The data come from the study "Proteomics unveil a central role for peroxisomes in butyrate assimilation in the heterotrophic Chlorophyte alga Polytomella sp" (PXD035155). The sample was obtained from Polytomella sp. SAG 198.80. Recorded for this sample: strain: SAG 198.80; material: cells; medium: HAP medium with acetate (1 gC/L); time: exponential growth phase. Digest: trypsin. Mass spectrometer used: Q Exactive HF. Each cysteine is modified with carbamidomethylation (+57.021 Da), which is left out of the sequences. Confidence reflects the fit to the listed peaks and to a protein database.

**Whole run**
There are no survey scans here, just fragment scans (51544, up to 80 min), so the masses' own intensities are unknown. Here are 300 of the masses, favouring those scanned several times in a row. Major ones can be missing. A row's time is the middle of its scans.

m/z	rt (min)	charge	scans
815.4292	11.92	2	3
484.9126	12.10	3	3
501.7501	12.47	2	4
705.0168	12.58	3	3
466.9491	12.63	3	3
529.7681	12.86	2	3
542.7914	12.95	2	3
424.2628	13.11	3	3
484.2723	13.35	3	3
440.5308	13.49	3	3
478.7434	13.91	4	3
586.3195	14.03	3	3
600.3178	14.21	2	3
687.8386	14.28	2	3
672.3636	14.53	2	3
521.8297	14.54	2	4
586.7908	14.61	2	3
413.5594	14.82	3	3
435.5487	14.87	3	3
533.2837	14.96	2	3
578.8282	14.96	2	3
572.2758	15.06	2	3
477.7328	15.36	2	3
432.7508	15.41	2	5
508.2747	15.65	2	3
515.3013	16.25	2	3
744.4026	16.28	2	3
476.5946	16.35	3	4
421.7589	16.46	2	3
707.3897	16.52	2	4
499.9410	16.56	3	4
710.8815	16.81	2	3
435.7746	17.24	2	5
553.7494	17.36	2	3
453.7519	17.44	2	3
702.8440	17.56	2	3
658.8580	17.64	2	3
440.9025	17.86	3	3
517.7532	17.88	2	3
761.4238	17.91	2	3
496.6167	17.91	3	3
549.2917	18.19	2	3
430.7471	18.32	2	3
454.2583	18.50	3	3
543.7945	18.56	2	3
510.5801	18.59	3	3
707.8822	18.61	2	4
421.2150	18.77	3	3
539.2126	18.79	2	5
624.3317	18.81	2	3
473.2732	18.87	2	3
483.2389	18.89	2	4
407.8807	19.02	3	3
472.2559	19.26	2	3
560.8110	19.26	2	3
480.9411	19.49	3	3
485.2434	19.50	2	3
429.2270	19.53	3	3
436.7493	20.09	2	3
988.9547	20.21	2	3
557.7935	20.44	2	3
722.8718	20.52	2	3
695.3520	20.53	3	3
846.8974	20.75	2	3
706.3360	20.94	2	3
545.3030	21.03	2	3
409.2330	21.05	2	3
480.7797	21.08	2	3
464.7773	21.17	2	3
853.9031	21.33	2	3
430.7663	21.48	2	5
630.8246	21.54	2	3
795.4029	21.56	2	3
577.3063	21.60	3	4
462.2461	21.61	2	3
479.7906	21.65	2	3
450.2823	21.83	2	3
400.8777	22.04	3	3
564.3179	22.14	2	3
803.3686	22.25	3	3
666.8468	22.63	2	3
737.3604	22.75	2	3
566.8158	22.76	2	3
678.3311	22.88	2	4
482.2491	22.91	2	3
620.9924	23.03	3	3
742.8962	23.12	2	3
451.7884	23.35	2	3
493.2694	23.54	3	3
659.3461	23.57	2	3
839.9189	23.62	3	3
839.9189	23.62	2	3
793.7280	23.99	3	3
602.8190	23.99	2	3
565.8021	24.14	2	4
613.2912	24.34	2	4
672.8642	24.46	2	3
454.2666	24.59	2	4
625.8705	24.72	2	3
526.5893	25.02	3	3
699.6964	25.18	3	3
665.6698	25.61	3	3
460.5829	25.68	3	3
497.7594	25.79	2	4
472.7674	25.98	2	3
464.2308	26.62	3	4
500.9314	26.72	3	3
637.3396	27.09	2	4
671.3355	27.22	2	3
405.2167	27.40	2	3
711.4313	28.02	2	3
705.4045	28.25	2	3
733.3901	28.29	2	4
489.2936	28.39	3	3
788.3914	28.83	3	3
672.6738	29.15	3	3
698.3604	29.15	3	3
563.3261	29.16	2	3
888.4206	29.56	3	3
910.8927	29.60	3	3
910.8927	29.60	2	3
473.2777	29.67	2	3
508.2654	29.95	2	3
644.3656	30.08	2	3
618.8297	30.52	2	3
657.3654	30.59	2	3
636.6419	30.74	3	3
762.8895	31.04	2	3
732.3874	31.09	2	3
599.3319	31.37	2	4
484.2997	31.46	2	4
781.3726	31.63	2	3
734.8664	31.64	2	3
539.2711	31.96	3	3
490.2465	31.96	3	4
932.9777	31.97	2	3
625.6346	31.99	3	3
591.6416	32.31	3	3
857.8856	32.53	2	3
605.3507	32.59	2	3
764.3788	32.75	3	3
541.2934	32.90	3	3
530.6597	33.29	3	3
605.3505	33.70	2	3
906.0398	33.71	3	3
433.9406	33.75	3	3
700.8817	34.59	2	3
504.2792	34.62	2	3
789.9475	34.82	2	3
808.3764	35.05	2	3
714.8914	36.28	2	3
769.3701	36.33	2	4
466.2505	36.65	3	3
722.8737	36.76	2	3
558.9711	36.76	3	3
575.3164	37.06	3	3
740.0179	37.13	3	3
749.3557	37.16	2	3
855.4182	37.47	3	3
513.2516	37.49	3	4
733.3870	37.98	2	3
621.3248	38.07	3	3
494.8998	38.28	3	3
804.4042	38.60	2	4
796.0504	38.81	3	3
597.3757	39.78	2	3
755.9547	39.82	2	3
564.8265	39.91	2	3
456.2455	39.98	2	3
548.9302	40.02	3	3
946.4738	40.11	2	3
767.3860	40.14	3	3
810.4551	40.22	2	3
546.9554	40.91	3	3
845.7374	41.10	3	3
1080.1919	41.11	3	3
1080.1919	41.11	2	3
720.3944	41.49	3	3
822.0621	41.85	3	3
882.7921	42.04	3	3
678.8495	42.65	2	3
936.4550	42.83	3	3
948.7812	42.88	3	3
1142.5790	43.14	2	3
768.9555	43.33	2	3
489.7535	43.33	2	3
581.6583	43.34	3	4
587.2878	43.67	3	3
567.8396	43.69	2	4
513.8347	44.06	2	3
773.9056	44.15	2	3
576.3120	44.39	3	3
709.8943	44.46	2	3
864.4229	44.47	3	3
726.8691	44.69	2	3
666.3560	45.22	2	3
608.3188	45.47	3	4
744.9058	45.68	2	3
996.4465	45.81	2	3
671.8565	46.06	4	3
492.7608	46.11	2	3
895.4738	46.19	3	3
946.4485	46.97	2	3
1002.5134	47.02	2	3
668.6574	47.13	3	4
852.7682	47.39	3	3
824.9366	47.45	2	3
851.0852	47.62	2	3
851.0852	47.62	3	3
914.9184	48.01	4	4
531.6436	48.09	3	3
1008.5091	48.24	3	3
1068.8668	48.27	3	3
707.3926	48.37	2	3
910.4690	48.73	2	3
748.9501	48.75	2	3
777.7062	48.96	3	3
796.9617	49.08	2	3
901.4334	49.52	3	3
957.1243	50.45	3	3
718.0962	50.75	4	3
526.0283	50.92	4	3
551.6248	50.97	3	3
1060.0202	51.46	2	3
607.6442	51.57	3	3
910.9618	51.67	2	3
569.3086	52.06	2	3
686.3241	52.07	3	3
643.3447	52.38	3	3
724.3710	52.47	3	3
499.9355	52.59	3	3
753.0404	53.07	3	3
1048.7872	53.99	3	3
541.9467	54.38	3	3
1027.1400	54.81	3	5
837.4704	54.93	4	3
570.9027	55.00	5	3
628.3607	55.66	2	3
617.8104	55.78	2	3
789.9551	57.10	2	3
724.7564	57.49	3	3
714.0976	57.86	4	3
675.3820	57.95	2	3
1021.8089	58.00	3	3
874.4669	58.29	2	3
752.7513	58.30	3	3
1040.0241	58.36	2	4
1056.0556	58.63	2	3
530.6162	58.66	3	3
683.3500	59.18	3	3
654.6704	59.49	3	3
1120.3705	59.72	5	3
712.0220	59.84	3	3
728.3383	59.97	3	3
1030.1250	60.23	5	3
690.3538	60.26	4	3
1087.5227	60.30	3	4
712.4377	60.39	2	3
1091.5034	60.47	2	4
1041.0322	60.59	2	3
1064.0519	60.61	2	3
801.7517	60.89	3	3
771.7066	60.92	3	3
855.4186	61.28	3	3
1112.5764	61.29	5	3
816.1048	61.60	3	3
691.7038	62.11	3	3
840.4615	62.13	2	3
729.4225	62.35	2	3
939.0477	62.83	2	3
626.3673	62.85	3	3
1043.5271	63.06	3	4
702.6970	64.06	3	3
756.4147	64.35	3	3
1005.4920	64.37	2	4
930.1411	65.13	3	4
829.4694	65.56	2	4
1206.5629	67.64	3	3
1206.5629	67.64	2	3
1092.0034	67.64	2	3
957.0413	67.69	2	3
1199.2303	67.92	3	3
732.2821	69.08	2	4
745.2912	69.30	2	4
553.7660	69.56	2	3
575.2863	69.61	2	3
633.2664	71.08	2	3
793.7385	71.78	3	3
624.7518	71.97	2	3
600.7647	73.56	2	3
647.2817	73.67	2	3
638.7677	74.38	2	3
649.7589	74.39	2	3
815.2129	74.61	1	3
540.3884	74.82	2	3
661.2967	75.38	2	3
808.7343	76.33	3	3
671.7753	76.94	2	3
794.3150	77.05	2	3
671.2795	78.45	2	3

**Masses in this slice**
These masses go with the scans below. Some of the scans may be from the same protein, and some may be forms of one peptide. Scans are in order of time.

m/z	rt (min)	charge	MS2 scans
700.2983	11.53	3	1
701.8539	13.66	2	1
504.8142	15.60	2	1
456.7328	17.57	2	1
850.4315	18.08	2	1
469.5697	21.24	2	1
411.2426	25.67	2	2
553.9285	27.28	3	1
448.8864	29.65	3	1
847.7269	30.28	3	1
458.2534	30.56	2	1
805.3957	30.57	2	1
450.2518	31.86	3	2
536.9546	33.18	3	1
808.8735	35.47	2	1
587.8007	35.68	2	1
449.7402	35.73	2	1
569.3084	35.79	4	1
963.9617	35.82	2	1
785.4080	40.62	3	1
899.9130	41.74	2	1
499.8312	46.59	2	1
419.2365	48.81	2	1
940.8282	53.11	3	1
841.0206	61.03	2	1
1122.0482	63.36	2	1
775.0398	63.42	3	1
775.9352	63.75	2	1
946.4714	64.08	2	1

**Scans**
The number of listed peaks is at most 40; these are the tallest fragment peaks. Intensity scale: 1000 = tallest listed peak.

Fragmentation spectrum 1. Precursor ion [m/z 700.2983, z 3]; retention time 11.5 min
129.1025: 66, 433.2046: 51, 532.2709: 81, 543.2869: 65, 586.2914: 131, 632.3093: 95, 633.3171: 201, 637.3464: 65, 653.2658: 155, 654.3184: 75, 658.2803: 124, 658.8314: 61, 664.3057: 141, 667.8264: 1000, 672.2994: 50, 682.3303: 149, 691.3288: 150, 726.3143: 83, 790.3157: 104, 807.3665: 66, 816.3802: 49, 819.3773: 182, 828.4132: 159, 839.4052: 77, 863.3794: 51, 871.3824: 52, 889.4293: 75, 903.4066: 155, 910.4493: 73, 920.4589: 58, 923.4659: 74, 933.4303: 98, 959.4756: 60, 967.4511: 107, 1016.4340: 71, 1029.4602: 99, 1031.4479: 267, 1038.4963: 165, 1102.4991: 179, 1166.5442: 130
Peak annotations:
ion	m/z
y9-NH3+	1031.45
y5+	633.32
y7+	819.38
y8+	933.43
y4+	532.27
b9+	807.37
y3+	433.20
Proposed peptides:
1. SGGDKTGGFEDDNGETVEER (prob. 90%)

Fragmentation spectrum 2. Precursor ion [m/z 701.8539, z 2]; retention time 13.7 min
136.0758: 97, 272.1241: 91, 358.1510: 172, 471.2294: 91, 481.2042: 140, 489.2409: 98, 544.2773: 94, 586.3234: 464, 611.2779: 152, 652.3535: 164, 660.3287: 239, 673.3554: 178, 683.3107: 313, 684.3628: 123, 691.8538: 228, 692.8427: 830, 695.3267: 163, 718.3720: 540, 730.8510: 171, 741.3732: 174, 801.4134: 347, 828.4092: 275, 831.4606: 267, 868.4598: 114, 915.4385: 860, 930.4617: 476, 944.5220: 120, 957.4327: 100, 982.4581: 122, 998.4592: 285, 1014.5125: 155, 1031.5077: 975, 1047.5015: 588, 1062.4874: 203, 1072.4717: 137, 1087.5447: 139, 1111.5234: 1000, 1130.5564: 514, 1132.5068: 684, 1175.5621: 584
Peak annotations:
ion	m/z
y9+	915.44
precursor-H2O++	692.84
y11+	1175.56
y8+	828.41
y10+	1062.49
y7+	741.37
y6+	684.36
b4-NH3+	471.23
Proposed peptides:
1. QVLM[Oxidation]SSGSTTFTK (prob. 99%)

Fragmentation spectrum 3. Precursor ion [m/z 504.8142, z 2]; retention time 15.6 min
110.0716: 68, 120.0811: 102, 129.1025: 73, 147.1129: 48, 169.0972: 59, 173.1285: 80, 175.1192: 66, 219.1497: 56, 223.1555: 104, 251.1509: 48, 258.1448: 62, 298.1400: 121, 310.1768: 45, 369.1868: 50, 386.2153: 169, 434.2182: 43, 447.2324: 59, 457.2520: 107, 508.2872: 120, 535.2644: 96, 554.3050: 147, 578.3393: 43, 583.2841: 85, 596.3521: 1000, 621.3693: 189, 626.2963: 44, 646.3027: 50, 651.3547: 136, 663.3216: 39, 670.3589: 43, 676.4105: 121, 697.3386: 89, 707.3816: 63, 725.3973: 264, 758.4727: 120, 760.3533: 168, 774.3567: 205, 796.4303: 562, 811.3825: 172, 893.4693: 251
Peak annotations:
ion	m/z
b6+	621.37
y7+	758.47
b5+	508.29
a2+	223.16
y1-H2O+	129.10
imm(H)	110.07
y2-NH3+	258.14
b2+	251.15
y1+	147.11
Proposed peptides:
1. HIVSALLQK (prob. 90%)
Further peaks fit a co-eluting peptide: LPAEPIPGGR, 2+, precursor 503.79. Ions: y1+ 175.12, y4+ 386.22, y6+ 596.35, y7+ 725.40, y8+ 796.43

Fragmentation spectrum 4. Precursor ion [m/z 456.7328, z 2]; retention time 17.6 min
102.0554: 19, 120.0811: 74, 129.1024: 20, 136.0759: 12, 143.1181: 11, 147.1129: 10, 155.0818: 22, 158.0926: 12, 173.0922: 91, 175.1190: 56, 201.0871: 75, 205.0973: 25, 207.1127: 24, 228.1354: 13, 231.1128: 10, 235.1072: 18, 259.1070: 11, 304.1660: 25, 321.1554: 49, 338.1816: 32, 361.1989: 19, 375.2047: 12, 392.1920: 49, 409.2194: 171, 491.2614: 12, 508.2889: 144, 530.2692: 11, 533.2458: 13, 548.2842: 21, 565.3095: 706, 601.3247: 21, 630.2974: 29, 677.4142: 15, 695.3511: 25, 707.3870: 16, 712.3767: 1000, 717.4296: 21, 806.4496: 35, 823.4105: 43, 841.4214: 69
Peak annotations:
ion	m/z
y6+	712.38
y5+	565.31
y3+	409.22
y4+	508.29
a2+	173.09
b2+	201.09
imm(F)	120.08
y7+	841.42
y1+	175.12
y2-NH3+	321.16
y3-NH3+	392.19
y7-H2O+	823.41
y2+	338.18
y6-NH3+	695.35
internal FG	205.10
internal FGV	304.17
internal AY-CO	207.11
y5-NH3+	548.28
imm(E)	102.06
internal AY	235.11
internal GVA	228.14
imm(Y)	136.08
y1-NH3+	158.09
y4-NH3+	491.26
internal FGVA	375.20
Proposed peptides:
1. AEFGVAYR (prob. 99%)

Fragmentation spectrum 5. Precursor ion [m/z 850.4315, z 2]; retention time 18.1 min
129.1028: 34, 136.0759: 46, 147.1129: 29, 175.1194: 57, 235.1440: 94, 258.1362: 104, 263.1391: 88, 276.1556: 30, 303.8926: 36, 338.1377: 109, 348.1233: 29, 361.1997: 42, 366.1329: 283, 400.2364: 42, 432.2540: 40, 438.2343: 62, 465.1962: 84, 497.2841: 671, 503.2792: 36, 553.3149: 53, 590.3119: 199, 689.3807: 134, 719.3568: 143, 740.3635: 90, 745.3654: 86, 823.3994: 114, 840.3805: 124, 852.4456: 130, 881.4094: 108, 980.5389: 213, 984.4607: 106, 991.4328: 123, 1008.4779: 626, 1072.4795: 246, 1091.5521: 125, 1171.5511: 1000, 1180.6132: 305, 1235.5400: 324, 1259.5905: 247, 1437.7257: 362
Peak annotations:
ion	m/z
y14+	1437.73
y11+	1180.61
y9+	980.54
y6+	590.31
y14++	719.36
y7+	689.38
y8+	852.45
y10-H2O+	1091.55
a2+	235.14
b2+	263.14
imm(Y)	136.08
y5+	503.28
y1-H2O+	129.10
y2+	276.16
y1+	147.11
Proposed peptides:
1. VYAGEAEKYVSAGVEK (prob. 99%)

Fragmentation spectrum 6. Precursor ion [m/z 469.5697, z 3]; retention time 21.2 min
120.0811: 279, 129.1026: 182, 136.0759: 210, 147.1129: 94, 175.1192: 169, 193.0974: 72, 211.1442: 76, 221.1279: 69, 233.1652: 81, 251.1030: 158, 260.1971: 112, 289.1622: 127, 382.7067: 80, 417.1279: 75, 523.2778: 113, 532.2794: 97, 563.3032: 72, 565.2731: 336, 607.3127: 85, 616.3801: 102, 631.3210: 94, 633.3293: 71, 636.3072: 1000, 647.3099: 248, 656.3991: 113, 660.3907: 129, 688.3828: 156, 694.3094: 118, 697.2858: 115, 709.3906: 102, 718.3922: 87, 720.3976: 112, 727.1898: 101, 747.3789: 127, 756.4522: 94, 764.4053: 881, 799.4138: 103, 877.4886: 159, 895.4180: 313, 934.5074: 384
Peak annotations:
ion	m/z
y5+	636.31
y6+	764.41
y8+	934.51
y4+	565.27
imm(F)	120.08
y11++	647.31
y1+	175.12
y7+	877.49
y2+	289.16
y6-NH3+	747.38
y9-H2O++	523.28
y9++	532.28
y6++	382.71
internal DDEG	417.13
Proposed peptides:
1. IDDEGLKAFENR (prob. 99%)

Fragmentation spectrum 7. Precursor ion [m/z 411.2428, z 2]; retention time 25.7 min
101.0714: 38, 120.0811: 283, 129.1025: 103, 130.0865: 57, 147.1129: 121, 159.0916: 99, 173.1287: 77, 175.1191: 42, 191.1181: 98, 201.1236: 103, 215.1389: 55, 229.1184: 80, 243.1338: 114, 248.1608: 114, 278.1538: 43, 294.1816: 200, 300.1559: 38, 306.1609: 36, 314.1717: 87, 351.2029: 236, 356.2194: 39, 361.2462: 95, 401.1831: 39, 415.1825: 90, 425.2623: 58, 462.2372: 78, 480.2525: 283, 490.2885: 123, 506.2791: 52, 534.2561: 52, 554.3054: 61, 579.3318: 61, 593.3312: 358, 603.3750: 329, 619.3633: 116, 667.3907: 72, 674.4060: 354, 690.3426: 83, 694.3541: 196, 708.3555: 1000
Peak annotations:
ion	m/z
y6+	674.41
y5+	603.38
imm(F)	120.08
y4+	490.29
y1+	147.11
y2+	248.16
y1-H2O+	129.10
a2+	191.12
y3+	361.25
internal ALE	314.17
y1-NH3+	130.09
internal LEI	356.22
Proposed peptides:
1. FALEITK (prob. 99%)

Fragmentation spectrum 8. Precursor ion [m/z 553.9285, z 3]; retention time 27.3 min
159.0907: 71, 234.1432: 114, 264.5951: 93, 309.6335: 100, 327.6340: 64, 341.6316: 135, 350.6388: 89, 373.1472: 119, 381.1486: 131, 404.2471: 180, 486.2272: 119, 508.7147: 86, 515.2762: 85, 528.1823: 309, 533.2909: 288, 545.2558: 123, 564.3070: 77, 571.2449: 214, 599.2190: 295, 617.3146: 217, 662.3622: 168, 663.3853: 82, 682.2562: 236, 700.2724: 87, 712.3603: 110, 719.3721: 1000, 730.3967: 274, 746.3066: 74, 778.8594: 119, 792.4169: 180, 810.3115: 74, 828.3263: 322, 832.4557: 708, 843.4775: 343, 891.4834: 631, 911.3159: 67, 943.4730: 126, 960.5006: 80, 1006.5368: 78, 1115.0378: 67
Peak annotations: no ion series assigned
Proposed peptides: none found

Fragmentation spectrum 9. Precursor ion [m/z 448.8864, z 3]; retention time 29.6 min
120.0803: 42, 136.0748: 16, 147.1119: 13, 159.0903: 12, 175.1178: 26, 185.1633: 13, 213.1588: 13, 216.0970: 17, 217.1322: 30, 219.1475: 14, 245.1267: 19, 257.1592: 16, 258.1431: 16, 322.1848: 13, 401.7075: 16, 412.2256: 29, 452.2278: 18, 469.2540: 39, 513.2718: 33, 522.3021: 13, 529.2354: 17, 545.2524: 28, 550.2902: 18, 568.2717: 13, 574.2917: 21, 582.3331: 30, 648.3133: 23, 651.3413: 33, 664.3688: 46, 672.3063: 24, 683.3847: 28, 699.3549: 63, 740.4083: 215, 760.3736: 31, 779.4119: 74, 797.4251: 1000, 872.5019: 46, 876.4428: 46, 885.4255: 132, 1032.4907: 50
Peak annotations:
ion	m/z
y6+	885.43
y5+	699.35
y7+	1032.49
imm(F)	120.08
y4+	513.27
y3+	412.23
b2+	216.10
y2-H2O+	257.16
y2-NH3+	258.14
y1+	147.11
imm(W)	159.09
Proposed peptides:
1. TNPFWWTHQK (prob. 99%)

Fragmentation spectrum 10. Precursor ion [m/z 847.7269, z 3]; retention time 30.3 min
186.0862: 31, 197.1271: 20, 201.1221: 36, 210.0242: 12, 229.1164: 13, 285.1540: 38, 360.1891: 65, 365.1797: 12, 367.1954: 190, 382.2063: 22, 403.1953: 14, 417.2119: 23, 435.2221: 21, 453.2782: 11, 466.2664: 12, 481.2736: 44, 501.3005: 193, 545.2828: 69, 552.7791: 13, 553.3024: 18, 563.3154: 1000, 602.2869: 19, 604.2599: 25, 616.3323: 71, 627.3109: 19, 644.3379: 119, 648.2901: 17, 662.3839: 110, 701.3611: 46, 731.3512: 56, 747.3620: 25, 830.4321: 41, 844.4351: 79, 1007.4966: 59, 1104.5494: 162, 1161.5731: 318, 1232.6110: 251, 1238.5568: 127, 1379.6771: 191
Peak annotations:
ion	m/z
y10+	1161.57
y11+	1232.61
y4+	501.30
y12+	1379.68
y9+	1104.55
y7+	844.44
y5+	616.33
y8+	1007.50
y6+	731.35
a2+	201.12
internal PYLDD	604.26
y9++	552.78
b2+	229.12
Proposed peptides:
1. DLNQETSQM[Oxidation]VFAGPYLDDPKEK (prob. 90%)

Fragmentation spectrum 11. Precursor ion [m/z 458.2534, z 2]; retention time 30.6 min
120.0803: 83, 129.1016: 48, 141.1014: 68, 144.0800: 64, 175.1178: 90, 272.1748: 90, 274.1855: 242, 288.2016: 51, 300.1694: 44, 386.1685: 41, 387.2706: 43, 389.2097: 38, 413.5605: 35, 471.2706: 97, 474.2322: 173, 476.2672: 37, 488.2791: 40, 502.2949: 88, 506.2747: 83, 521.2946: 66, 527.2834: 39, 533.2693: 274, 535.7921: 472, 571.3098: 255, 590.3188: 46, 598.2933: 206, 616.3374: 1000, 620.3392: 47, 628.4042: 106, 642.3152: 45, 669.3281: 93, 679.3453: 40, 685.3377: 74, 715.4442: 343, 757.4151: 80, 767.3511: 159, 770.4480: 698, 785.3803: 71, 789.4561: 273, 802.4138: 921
Peak annotations:
ion	m/z
y5+	616.34
y6+	802.41
y2+	274.19
y1+	175.12
a2+	272.17
y4+	502.29
b5+	642.32
b2+	300.17
y3+	389.21
Proposed peptides:
1. IWNLDVR (prob. 99%)

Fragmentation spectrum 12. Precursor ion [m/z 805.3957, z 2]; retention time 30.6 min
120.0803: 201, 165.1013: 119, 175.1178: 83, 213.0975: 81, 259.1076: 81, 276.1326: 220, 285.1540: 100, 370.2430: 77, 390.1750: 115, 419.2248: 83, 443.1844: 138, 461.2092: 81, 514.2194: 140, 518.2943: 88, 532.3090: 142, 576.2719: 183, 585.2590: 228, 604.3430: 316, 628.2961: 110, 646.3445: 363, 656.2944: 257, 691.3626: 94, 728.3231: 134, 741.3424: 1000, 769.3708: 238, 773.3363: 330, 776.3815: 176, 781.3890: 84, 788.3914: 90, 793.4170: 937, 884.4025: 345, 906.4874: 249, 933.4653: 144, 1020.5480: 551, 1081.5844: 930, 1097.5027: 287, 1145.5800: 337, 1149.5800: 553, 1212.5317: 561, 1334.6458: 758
Peak annotations:
ion	m/z
y7+	793.42
y12+	1334.65
y10+	1149.58
y9+	1020.55
y6+	646.34
y8+	906.49
b2+	276.13
imm(F)	120.08
y7-NH3+	776.38
y5+	532.31
internal QNAE	443.18
b3+	390.18
b2-NH3+	259.11
b4+	461.21
Proposed peptides:
1. FQNAENIFNSNIAK (prob. 99%)

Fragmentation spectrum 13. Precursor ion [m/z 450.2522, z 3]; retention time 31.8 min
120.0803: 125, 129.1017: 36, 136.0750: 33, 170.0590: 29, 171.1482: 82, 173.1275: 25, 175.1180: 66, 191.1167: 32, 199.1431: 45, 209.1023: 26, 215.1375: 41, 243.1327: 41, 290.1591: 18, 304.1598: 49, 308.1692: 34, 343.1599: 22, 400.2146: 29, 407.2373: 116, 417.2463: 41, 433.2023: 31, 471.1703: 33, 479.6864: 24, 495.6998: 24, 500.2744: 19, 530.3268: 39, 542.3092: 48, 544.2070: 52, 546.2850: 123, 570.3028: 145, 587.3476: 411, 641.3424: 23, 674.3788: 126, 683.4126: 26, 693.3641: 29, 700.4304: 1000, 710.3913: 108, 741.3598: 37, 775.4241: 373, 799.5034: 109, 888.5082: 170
Relative to scan 7, this peptide measures about 527.26 Da heavier. Moved by the same mass: that scan's y1+ to 674.38 (y5+ here), y2+ to 775.42 (y6+ here), y3+ to 888.51 (y7+ here).
Peak annotations:
ion	m/z
y6+	775.42
y7+	888.51
y5+	674.38
imm(F)	120.08
y4+	546.29
y1+	175.12
y2+	304.16
a2+	191.12
y3+	433.20
y8-H2O++	500.27
Proposed peptides:
1. FALEITKLEER (prob. 99%)

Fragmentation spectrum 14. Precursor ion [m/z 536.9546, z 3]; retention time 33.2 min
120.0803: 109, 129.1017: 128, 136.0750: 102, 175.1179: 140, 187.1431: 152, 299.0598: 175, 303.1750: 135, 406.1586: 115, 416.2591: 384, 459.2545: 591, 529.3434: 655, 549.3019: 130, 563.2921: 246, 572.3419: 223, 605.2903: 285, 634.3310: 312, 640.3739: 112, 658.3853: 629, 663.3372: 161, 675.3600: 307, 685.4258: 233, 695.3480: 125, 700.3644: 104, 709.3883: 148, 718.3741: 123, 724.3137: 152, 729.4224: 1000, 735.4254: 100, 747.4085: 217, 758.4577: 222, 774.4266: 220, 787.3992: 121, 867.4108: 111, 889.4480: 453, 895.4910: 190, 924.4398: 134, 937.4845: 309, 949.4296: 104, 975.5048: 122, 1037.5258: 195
Peak annotations:
ion	m/z
y5+	459.25
y6+	572.34
b10+	1037.53
y9+	895.49
y13++	663.34
y7+	709.39
y1-H2O+	129.10
Proposed peptides:
1. LGLSDDLSVHIPSAGK (prob. 90%)

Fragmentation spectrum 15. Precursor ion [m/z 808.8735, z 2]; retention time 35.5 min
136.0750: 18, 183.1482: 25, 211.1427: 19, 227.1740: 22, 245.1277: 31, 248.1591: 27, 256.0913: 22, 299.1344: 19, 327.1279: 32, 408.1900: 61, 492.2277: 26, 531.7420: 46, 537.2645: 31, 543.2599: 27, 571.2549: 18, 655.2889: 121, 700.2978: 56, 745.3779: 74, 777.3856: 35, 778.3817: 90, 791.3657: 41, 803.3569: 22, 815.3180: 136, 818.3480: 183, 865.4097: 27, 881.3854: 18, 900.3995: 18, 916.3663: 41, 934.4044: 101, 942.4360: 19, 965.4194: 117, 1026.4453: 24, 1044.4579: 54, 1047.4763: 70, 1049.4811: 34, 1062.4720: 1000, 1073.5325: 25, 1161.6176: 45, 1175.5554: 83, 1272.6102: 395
Peak annotations:
ion	m/z
y8+	1062.47
y10+	1272.61
y6+	818.35
internal PFYYED	815.32
y5+	655.29
y7+	965.42
y9+	1175.56
internal PFY	408.19
internal PFYYE	700.30
y8-H2O+	1044.46
y8++	531.74
b4-H2O+	327.13
internal PF	245.13
b6-H2O+	537.26
y2+	248.16
y4+	492.23
internal PL-CO	183.15
internal PL	211.14
imm(Y)	136.08
internal PFYY	571.25
Proposed peptides:
1. AN[Deamidated]GTPLPFYYEDTK (prob. 95%)

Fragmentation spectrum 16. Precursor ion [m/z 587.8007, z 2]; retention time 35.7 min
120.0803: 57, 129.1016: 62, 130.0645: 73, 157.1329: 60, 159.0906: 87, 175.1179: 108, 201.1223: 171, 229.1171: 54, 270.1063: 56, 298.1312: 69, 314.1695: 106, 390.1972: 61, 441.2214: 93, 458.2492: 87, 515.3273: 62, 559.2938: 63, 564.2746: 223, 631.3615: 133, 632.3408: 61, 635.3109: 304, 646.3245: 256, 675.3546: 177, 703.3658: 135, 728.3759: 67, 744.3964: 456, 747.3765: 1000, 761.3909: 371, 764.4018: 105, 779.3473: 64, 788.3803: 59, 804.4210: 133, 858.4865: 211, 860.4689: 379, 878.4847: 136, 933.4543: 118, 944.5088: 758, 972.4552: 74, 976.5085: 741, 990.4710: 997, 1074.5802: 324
Peak annotations:
ion	m/z
y6+	747.38
y8+	990.47
y5+	646.32
y7+	933.45
y1+	175.12
y3-NH3+	441.22
imm(W)	159.09
y3+	458.25
y8-H2O+	972.46
y4+	559.29
a2+	157.13
Proposed peptides:
1. ALGWTSTPWR (prob. 99%)

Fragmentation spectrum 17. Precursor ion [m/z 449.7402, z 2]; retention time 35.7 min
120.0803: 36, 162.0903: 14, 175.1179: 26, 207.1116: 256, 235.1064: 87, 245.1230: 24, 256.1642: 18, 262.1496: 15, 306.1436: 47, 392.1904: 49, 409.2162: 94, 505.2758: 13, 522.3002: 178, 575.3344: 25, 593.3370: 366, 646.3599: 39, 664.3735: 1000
Peak annotations:
ion	m/z
y6+	664.37
y5+	593.34
a2+	207.11
y4+	522.30
y3+	409.22
b2+	235.11
y3-NH3+	392.19
b3+	306.14
y6-H2O+	646.36
imm(F)	120.08
y1+	175.12
y2-NH3+	245.12
internal AAL	256.16
y2+	262.15
y4-NH3+	505.28
Proposed peptides:
1. SFAALFSR (prob. 99%)

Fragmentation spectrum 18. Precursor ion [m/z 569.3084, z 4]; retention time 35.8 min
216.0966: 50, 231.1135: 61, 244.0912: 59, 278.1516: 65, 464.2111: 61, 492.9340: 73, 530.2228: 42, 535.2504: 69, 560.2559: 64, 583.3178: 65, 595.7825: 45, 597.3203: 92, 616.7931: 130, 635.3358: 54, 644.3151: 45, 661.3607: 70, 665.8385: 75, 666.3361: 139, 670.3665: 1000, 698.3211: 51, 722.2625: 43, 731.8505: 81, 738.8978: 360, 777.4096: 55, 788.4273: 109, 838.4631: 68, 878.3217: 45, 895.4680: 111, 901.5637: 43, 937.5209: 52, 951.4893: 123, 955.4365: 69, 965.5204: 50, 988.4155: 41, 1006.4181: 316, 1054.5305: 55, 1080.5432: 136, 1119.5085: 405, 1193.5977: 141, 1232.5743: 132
Peak annotations: no ion series assigned
Proposed peptides: unassigned

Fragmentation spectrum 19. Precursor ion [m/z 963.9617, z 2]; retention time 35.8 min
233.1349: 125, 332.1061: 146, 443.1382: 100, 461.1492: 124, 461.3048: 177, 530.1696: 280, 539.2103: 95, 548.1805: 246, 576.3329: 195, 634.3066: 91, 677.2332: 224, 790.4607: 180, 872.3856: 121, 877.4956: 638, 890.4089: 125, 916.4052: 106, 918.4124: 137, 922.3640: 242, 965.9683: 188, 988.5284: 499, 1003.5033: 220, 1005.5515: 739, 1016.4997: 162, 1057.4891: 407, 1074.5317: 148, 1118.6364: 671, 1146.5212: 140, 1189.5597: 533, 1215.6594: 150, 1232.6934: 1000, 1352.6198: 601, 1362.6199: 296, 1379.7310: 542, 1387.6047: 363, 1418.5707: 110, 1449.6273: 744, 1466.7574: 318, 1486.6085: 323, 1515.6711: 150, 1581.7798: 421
Peak annotations:
ion	m/z
y9+	1005.55
y10+	1118.64
y8+	877.50
y12+	1379.73
y9-NH3+	988.53
b5-H2O+	530.17
b5+	548.18
b8+	922.36
b6-H2O+	677.23
y5+	576.33
y7+	790.46
y4+	461.30
y11-NH3+	1215.66
internal SED	332.11
b4+	461.15
b4-H2O+	443.14
Proposed peptides:
1. [Acetyl]-SSEDSFNIQSTIDSVKK (prob. 99%)

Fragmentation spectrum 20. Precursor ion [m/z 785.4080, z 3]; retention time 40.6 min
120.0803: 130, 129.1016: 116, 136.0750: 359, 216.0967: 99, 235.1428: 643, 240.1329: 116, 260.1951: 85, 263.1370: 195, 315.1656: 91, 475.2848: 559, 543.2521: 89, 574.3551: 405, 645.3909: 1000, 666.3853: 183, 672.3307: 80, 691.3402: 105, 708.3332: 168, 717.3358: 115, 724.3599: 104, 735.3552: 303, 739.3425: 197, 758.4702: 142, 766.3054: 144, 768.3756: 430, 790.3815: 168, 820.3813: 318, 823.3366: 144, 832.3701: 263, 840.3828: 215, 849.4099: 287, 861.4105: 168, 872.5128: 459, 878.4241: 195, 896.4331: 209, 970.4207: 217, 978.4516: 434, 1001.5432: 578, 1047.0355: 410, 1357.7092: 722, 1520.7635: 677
Peak annotations:
ion	m/z
y6+	645.39
y12+	1357.71
a2+	235.14
y9+	1001.54
y4+	475.28
y8+	872.51
y5+	574.36
imm(Y)	136.08
b2+	263.14
y7+	758.47
y1-H2O+	129.10
internal SQ	216.10
internal VSQ	315.17
y2+	260.20
Proposed peptides:
1. YVSAGVEKYNELENIAVSQLK (prob. 90%)

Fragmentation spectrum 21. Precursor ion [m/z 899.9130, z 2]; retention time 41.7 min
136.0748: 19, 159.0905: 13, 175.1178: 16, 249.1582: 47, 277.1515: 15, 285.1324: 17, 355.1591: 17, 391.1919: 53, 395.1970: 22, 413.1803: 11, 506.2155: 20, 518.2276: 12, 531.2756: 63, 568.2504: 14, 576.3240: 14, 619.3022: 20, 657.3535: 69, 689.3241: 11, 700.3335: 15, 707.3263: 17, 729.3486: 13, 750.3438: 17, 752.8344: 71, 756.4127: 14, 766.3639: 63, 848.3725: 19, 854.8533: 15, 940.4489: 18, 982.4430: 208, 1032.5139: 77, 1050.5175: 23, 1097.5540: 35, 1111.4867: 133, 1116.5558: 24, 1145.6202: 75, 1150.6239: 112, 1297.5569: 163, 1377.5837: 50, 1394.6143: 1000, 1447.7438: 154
Peak annotations:
ion	m/z
y11+	1394.61
y8+	982.44
y10+	1297.56
y9+	1111.49
y12-H2O++	752.83
y6+	766.36
y3+	391.19
y11-NH3+	1377.58
a2+	249.16
y5+	619.30
y4+	506.22
imm(Y)	136.07
y1+	175.12
b2+	277.15
imm(W)	159.09
internal PWE	413.18
Proposed peptides:
1. YIQPWESEFIDSER (prob. 99%)

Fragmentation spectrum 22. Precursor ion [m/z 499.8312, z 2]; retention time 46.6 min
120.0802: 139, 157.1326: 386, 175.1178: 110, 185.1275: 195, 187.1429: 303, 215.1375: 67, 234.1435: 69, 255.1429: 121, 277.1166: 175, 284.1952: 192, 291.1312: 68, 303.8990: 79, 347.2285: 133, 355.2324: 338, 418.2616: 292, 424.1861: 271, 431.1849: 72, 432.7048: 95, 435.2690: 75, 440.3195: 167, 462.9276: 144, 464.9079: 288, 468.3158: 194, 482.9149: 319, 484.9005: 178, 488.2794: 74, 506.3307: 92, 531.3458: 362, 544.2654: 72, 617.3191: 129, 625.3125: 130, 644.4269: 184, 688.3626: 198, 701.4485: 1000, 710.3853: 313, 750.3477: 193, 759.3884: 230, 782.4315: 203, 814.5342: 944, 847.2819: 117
Peak annotations:
ion	m/z
y7+	701.45
y8+	814.53
a2+	157.13
y5+	531.35
b4+	355.23
y4+	418.26
b2+	185.13
b5+	468.32
internal ILG	284.20
y6+	644.43
a5+	440.32
y3+	347.23
y2+	234.14
Proposed peptides:
1. AILGLLALSK (prob. 99%)

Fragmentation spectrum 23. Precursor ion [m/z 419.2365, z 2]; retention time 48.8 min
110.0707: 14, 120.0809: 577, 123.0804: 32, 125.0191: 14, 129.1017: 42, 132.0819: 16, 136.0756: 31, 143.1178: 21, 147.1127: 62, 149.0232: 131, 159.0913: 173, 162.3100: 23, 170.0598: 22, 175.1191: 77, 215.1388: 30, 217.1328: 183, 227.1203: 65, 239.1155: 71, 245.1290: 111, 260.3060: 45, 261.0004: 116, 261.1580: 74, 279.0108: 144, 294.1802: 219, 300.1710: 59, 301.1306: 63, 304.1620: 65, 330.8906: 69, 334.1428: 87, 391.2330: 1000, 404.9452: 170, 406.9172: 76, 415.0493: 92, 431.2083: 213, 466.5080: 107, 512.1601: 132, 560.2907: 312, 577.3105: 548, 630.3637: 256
Peak annotations:
ion	m/z
imm(F)	120.08
b5+	577.31
b5-NH3+	560.29
b2+	261.16
y1+	147.11
y1-H2O+	129.10
Proposed peptides:
1. IFMKGGGK (prob. 25%)

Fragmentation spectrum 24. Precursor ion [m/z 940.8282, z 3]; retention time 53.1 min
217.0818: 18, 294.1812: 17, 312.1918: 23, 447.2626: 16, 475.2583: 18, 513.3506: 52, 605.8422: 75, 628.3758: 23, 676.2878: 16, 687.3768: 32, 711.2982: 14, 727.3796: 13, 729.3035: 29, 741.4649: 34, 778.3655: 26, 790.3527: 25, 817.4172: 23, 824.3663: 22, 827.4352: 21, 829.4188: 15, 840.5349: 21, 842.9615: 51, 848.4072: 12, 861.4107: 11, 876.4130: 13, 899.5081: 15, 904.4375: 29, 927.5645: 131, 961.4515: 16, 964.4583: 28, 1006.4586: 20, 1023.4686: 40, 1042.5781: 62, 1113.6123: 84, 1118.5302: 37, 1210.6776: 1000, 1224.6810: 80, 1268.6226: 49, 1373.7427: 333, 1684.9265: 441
Peak annotations:
ion	m/z
y11+	1210.68
y15+	1684.93
y12+	1373.74
y8+	927.56
y10+	1113.61
y11++	605.84
y9+	1042.58
y4+	513.35
y15++	842.96
b9+	1023.47
b10-H2O+	1118.53
y6+	741.46
y12++	687.38
b7-H2O+	729.30
internal LPT	312.19
y5+	628.38
y7+	840.53
internal YLPT	475.26
b2+	217.08
internal LPT-H2O	294.18
y16++	899.51
Proposed peptides:
1. SEISDNTIYLPTLYPADSVLDIKPR (prob. 99%)

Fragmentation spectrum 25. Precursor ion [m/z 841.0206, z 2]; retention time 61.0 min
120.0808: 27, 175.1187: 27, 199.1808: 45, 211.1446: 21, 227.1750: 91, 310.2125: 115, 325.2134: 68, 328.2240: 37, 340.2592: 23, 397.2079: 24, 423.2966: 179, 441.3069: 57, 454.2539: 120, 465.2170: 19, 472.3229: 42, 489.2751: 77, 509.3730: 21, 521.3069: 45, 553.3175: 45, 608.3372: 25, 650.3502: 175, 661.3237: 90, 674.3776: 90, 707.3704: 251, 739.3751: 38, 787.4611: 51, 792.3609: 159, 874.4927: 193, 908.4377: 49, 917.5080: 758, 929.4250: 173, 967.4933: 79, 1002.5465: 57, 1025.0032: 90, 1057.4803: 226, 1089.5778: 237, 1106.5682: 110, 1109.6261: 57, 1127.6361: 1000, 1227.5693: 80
Peak annotations:
ion	m/z
y11+	1127.64
y9+	917.51
y7+	707.37
b4-H2O+	423.30
y6+	650.35
internal LLT-H2O	310.21
b2+	227.18
b4+	441.31
y11-H2O+	1109.63
internal PLGPGV	521.31
a2+	199.18
internal LLT	328.22
y3+	397.21
b3+	340.26
internal IP	211.14
Proposed peptides:
1. LLLTIPLPLGPGVSYK (prob. 99%)

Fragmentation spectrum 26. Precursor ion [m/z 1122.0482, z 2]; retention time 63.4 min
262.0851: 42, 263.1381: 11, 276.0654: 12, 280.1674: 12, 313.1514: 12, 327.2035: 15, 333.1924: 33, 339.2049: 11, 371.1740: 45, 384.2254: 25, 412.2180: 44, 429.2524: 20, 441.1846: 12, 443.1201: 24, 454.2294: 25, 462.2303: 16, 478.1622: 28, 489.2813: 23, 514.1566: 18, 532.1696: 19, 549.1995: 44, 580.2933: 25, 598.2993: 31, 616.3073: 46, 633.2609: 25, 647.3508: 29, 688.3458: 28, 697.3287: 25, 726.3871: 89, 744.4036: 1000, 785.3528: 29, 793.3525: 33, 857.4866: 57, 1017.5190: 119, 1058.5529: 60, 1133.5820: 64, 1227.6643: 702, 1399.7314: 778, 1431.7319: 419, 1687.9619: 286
Peak annotations:
ion	m/z
y7+	744.40
y11+	1227.66
y13+	1431.73
y9+	1017.52
y7-H2O+	726.39
y8+	857.49
internal PLC	371.17
internal PGTGV	412.22
b5+	549.20
b2+	262.09
y2+	333.19
internal PGTGVW	598.30
y6+	647.35
b4+	478.16
y4+	489.28
b5-NH3+	532.17
internal PGTG	313.15
Proposed peptides:
1. NM[Oxidation]TDAFLGFPLCIPGTGVWK selected as M+3 (prob. 99%)

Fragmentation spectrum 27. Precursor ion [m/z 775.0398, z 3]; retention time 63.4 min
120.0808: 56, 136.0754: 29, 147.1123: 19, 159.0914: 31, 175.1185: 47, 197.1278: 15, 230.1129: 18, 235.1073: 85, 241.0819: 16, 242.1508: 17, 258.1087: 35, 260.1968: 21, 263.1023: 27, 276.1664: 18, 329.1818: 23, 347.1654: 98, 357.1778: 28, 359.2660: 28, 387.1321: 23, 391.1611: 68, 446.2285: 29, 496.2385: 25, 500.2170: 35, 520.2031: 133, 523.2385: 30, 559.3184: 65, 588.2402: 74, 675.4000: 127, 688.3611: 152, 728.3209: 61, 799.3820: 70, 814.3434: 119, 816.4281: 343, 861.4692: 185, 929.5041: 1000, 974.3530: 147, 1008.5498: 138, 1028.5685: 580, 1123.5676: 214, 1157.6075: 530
Peak annotations:
ion	m/z
y9+	1123.57
y7+	861.47
b9+	974.35
y8+	1008.55
y6+	675.40
b8+	814.34
b6+	588.24
internal PECLLD	728.32
imm(F)	120.08
internal PECL	500.22
imm(W)	159.09
y3+	359.27
internal TQV	329.18
internal PEC	387.13
y2+	260.20
y1+	147.11
Proposed peptides:
1. MAAGQEPECLLDFWSTQVLK (prob. 99%)

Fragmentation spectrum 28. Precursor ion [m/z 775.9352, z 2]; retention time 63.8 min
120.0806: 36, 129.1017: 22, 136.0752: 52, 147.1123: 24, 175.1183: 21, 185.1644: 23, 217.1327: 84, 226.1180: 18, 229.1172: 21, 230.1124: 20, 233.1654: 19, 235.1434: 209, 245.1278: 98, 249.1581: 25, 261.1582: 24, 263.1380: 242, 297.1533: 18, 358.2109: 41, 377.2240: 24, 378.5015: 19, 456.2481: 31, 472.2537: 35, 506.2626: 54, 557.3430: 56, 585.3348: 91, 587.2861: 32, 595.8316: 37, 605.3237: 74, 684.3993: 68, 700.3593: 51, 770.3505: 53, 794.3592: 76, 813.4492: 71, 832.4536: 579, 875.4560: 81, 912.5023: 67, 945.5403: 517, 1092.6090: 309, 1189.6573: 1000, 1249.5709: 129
Peak annotations:
ion	m/z
y11+	1189.66
y8+	832.45
y9+	945.54
y10+	1092.61
b2+	263.14
a2+	235.14
b2-H2O+	245.13
internal PFIGGI	585.33
y4+	506.26
imm(Y)	136.08
internal PFI	358.21
imm(F)	120.08
internal PFIGG	472.25
y3+	377.22
y1+	147.11
internal FI	261.16
y1-H2O+	129.10
internal VE	229.12
internal FI-CO	233.17
Proposed peptides:
1. YVVPFIGGIVEMVK (prob. 99%)

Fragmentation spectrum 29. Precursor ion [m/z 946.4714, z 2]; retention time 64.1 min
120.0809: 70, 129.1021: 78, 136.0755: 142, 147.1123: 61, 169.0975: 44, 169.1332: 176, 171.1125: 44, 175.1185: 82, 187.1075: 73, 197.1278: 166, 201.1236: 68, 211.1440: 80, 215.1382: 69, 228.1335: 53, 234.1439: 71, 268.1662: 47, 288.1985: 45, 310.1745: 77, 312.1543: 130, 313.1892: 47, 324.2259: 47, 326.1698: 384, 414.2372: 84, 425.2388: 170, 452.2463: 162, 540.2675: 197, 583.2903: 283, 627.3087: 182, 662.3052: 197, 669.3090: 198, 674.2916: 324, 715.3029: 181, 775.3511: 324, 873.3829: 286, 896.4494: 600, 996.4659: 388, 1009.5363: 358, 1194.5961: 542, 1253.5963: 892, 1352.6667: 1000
Peak annotations:
ion	m/z
y12+	1352.67
y11+	1253.60
y8+	896.45
internal PVE	326.17
y9+	1009.54
y5+	583.29
internal PVEVDE	669.31
b5+	540.27
y11++	627.31
internal VP-CO	169.13
internal VPVE	425.24
internal VP	197.13
y4+	452.25
imm(Y)	136.08
b3+	312.15
y1-H2O+	129.10
y2+	310.17
a2+	187.11
y1+	147.11
Proposed peptides:
1. DVPVEVDEIEALMAAYK (prob. 99%)

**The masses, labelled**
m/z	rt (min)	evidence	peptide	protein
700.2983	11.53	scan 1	SGGDKTGGFEDDNGETVEER	Uncharacterized protein (A0A7S0VT25)
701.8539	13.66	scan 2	QVLM[Oxidation]SSGSTTFTK	MPN domain-containing protein (A0A7S0VFW5)
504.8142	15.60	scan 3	HIVSALLQK	3-beta hydroxysteroid dehydrogenase/isomerase domain-containing protein (A0A7S0URQ3)
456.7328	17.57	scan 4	AEFGVAYR	C-22 sterol desaturase (A0A7S0V0I1)
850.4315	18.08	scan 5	VYAGEAEKYVSAGVEK	Uncharacterized protein (A0A6U0XHU4)
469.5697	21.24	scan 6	IDDEGLKAFENR	MPN domain-containing protein (A0A7S0VFW5)
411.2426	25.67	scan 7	FALEITK	Uncharacterized protein (A0A6U0XHU4)
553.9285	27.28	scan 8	unknown	-
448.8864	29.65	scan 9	TNPFWWTHQK	MPN domain-containing protein (A0A7S0VFW5)
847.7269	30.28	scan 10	DLNQETSQM[Oxidation]VFAGPYLDDPKEK	C-22 sterol desaturase (A0A7S0V0I1)
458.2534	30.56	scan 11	IWNLDVR	Anaphase-promoting complex subunit 4 WD40 domain-containing protein (A0A7S0VPH3)
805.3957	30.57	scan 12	FQNAENIFNSNIAK	Uncharacterized protein (A0A6U0XHU4)
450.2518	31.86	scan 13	FALEITKLEER	Uncharacterized protein (A0A6U0XHU4)
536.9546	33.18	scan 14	LGLSDDLSVHIPSAGK	C-22 sterol desaturase (A0A7S0V0I1)
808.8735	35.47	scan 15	AN[Deamidated]GTPLPFYYEDTK	C-22 sterol desaturase (A0A7S0V0I1)
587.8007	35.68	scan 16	ALGWTSTPWR	3-beta hydroxysteroid dehydrogenase/isomerase domain-containing protein (A0A7S0URQ3)
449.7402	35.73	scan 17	SFAALFSR	C-22 sterol desaturase (A0A7S0V0I1)
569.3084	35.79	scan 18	unknown	-
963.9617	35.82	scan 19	[Acetyl]-SSEDSFNIQSTIDSVKK	Uncharacterized protein (A0A6U0XHU4)
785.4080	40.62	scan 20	YVSAGVEKYNELENIAVSQLK	Uncharacterized protein (A0A6U0XHU4)
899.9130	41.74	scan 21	YIQPWESEFIDSER	MPN domain-containing protein (A0A7S0VFW5)
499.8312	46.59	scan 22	AILGLLALSK	Uncharacterized protein (A0A7S0VT25)
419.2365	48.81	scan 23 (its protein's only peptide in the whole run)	IFMKGGGK (only a guess)	JmjC domain-containing protein (A0A7S0UNS9), if the peptide is right (rests on one peptide)
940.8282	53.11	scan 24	SEISDNTIYLPTLYPADSVLDIKPR	C-22 sterol desaturase (A0A7S0V0I1)
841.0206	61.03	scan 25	LLLTIPLPLGPGVSYK	Anaphase-promoting complex subunit 4 WD40 domain-containing protein (A0A7S0VPH3)
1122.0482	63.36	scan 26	NM[Oxidation]TDAFLGFPLCIPGTGVWK selected as M+3	C-22 sterol desaturase (A0A7S0V0I1)
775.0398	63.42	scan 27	MAAGQEPECLLDFWSTQVLK	C-22 sterol desaturase (A0A7S0V0I1)
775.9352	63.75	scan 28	YVVPFIGGIVEMVK	C-22 sterol desaturase (A0A7S0V0I1)
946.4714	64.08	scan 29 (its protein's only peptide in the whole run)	DVPVEVDEIEALMAAYK	Aminopeptidase P N-terminal domain-containing protein (A0A7S0UVA5) (rests on one peptide)

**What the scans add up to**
- Scans 1 and 22: 2 peptides of Uncharacterized protein (PPAR00522_LOCUS20360, A0A7S0VT25, Polytomella parva). These scans cover residues 135-154 and 163-172 of its 233 residues.
- Scans 2, 6, 9 and 21: 4 peptides of MPN domain-containing protein (PPAR00522_LOCUS19706, A0A7S0VFW5, Polytomella parva). These scans cover residues 57-68, 71-83, 196-209 and 275-284 of its 479 residues.
- Scans 3 and 16: 2 peptides of 3-beta hydroxysteroid dehydrogenase/isomerase domain-containing protein (PPAR00522_LOCUS6139, A0A7S0URQ3, Polytomella parva). These scans cover residues 94-102 and 474-483 of its 497 residues.
- Scans 4, 10, 14, 15, 17, 24, 26, 27 and 28: 9 peptides of C-22 sterol desaturase (PPAR00522_LOCUS12747, A0A7S0V0I1, Polytomella parva). These scans cover residues 21-36, 73-86, 165-172, 208-257, 280-299, 306-319 and 496-520 of its 528 residues.
- Scans 5, 7, 12, 13, 19 and 20: 6 peptides of Uncharacterized protein (PPAR00522_LOCUS16029, A0A6U0XHU4, Polytomella parva). These scans cover residues 2-18, 62-90, 130-143 and 154-164 of its 249 residues.
- Scans 11 and 25: 2 peptides of Anaphase-promoting complex subunit 4 WD40 domain-containing protein (PPAR00522_LOCUS21298, A0A7S0VPH3, Polytomella parva). These scans cover residues 374-380 and 389-404 of its 503 residues.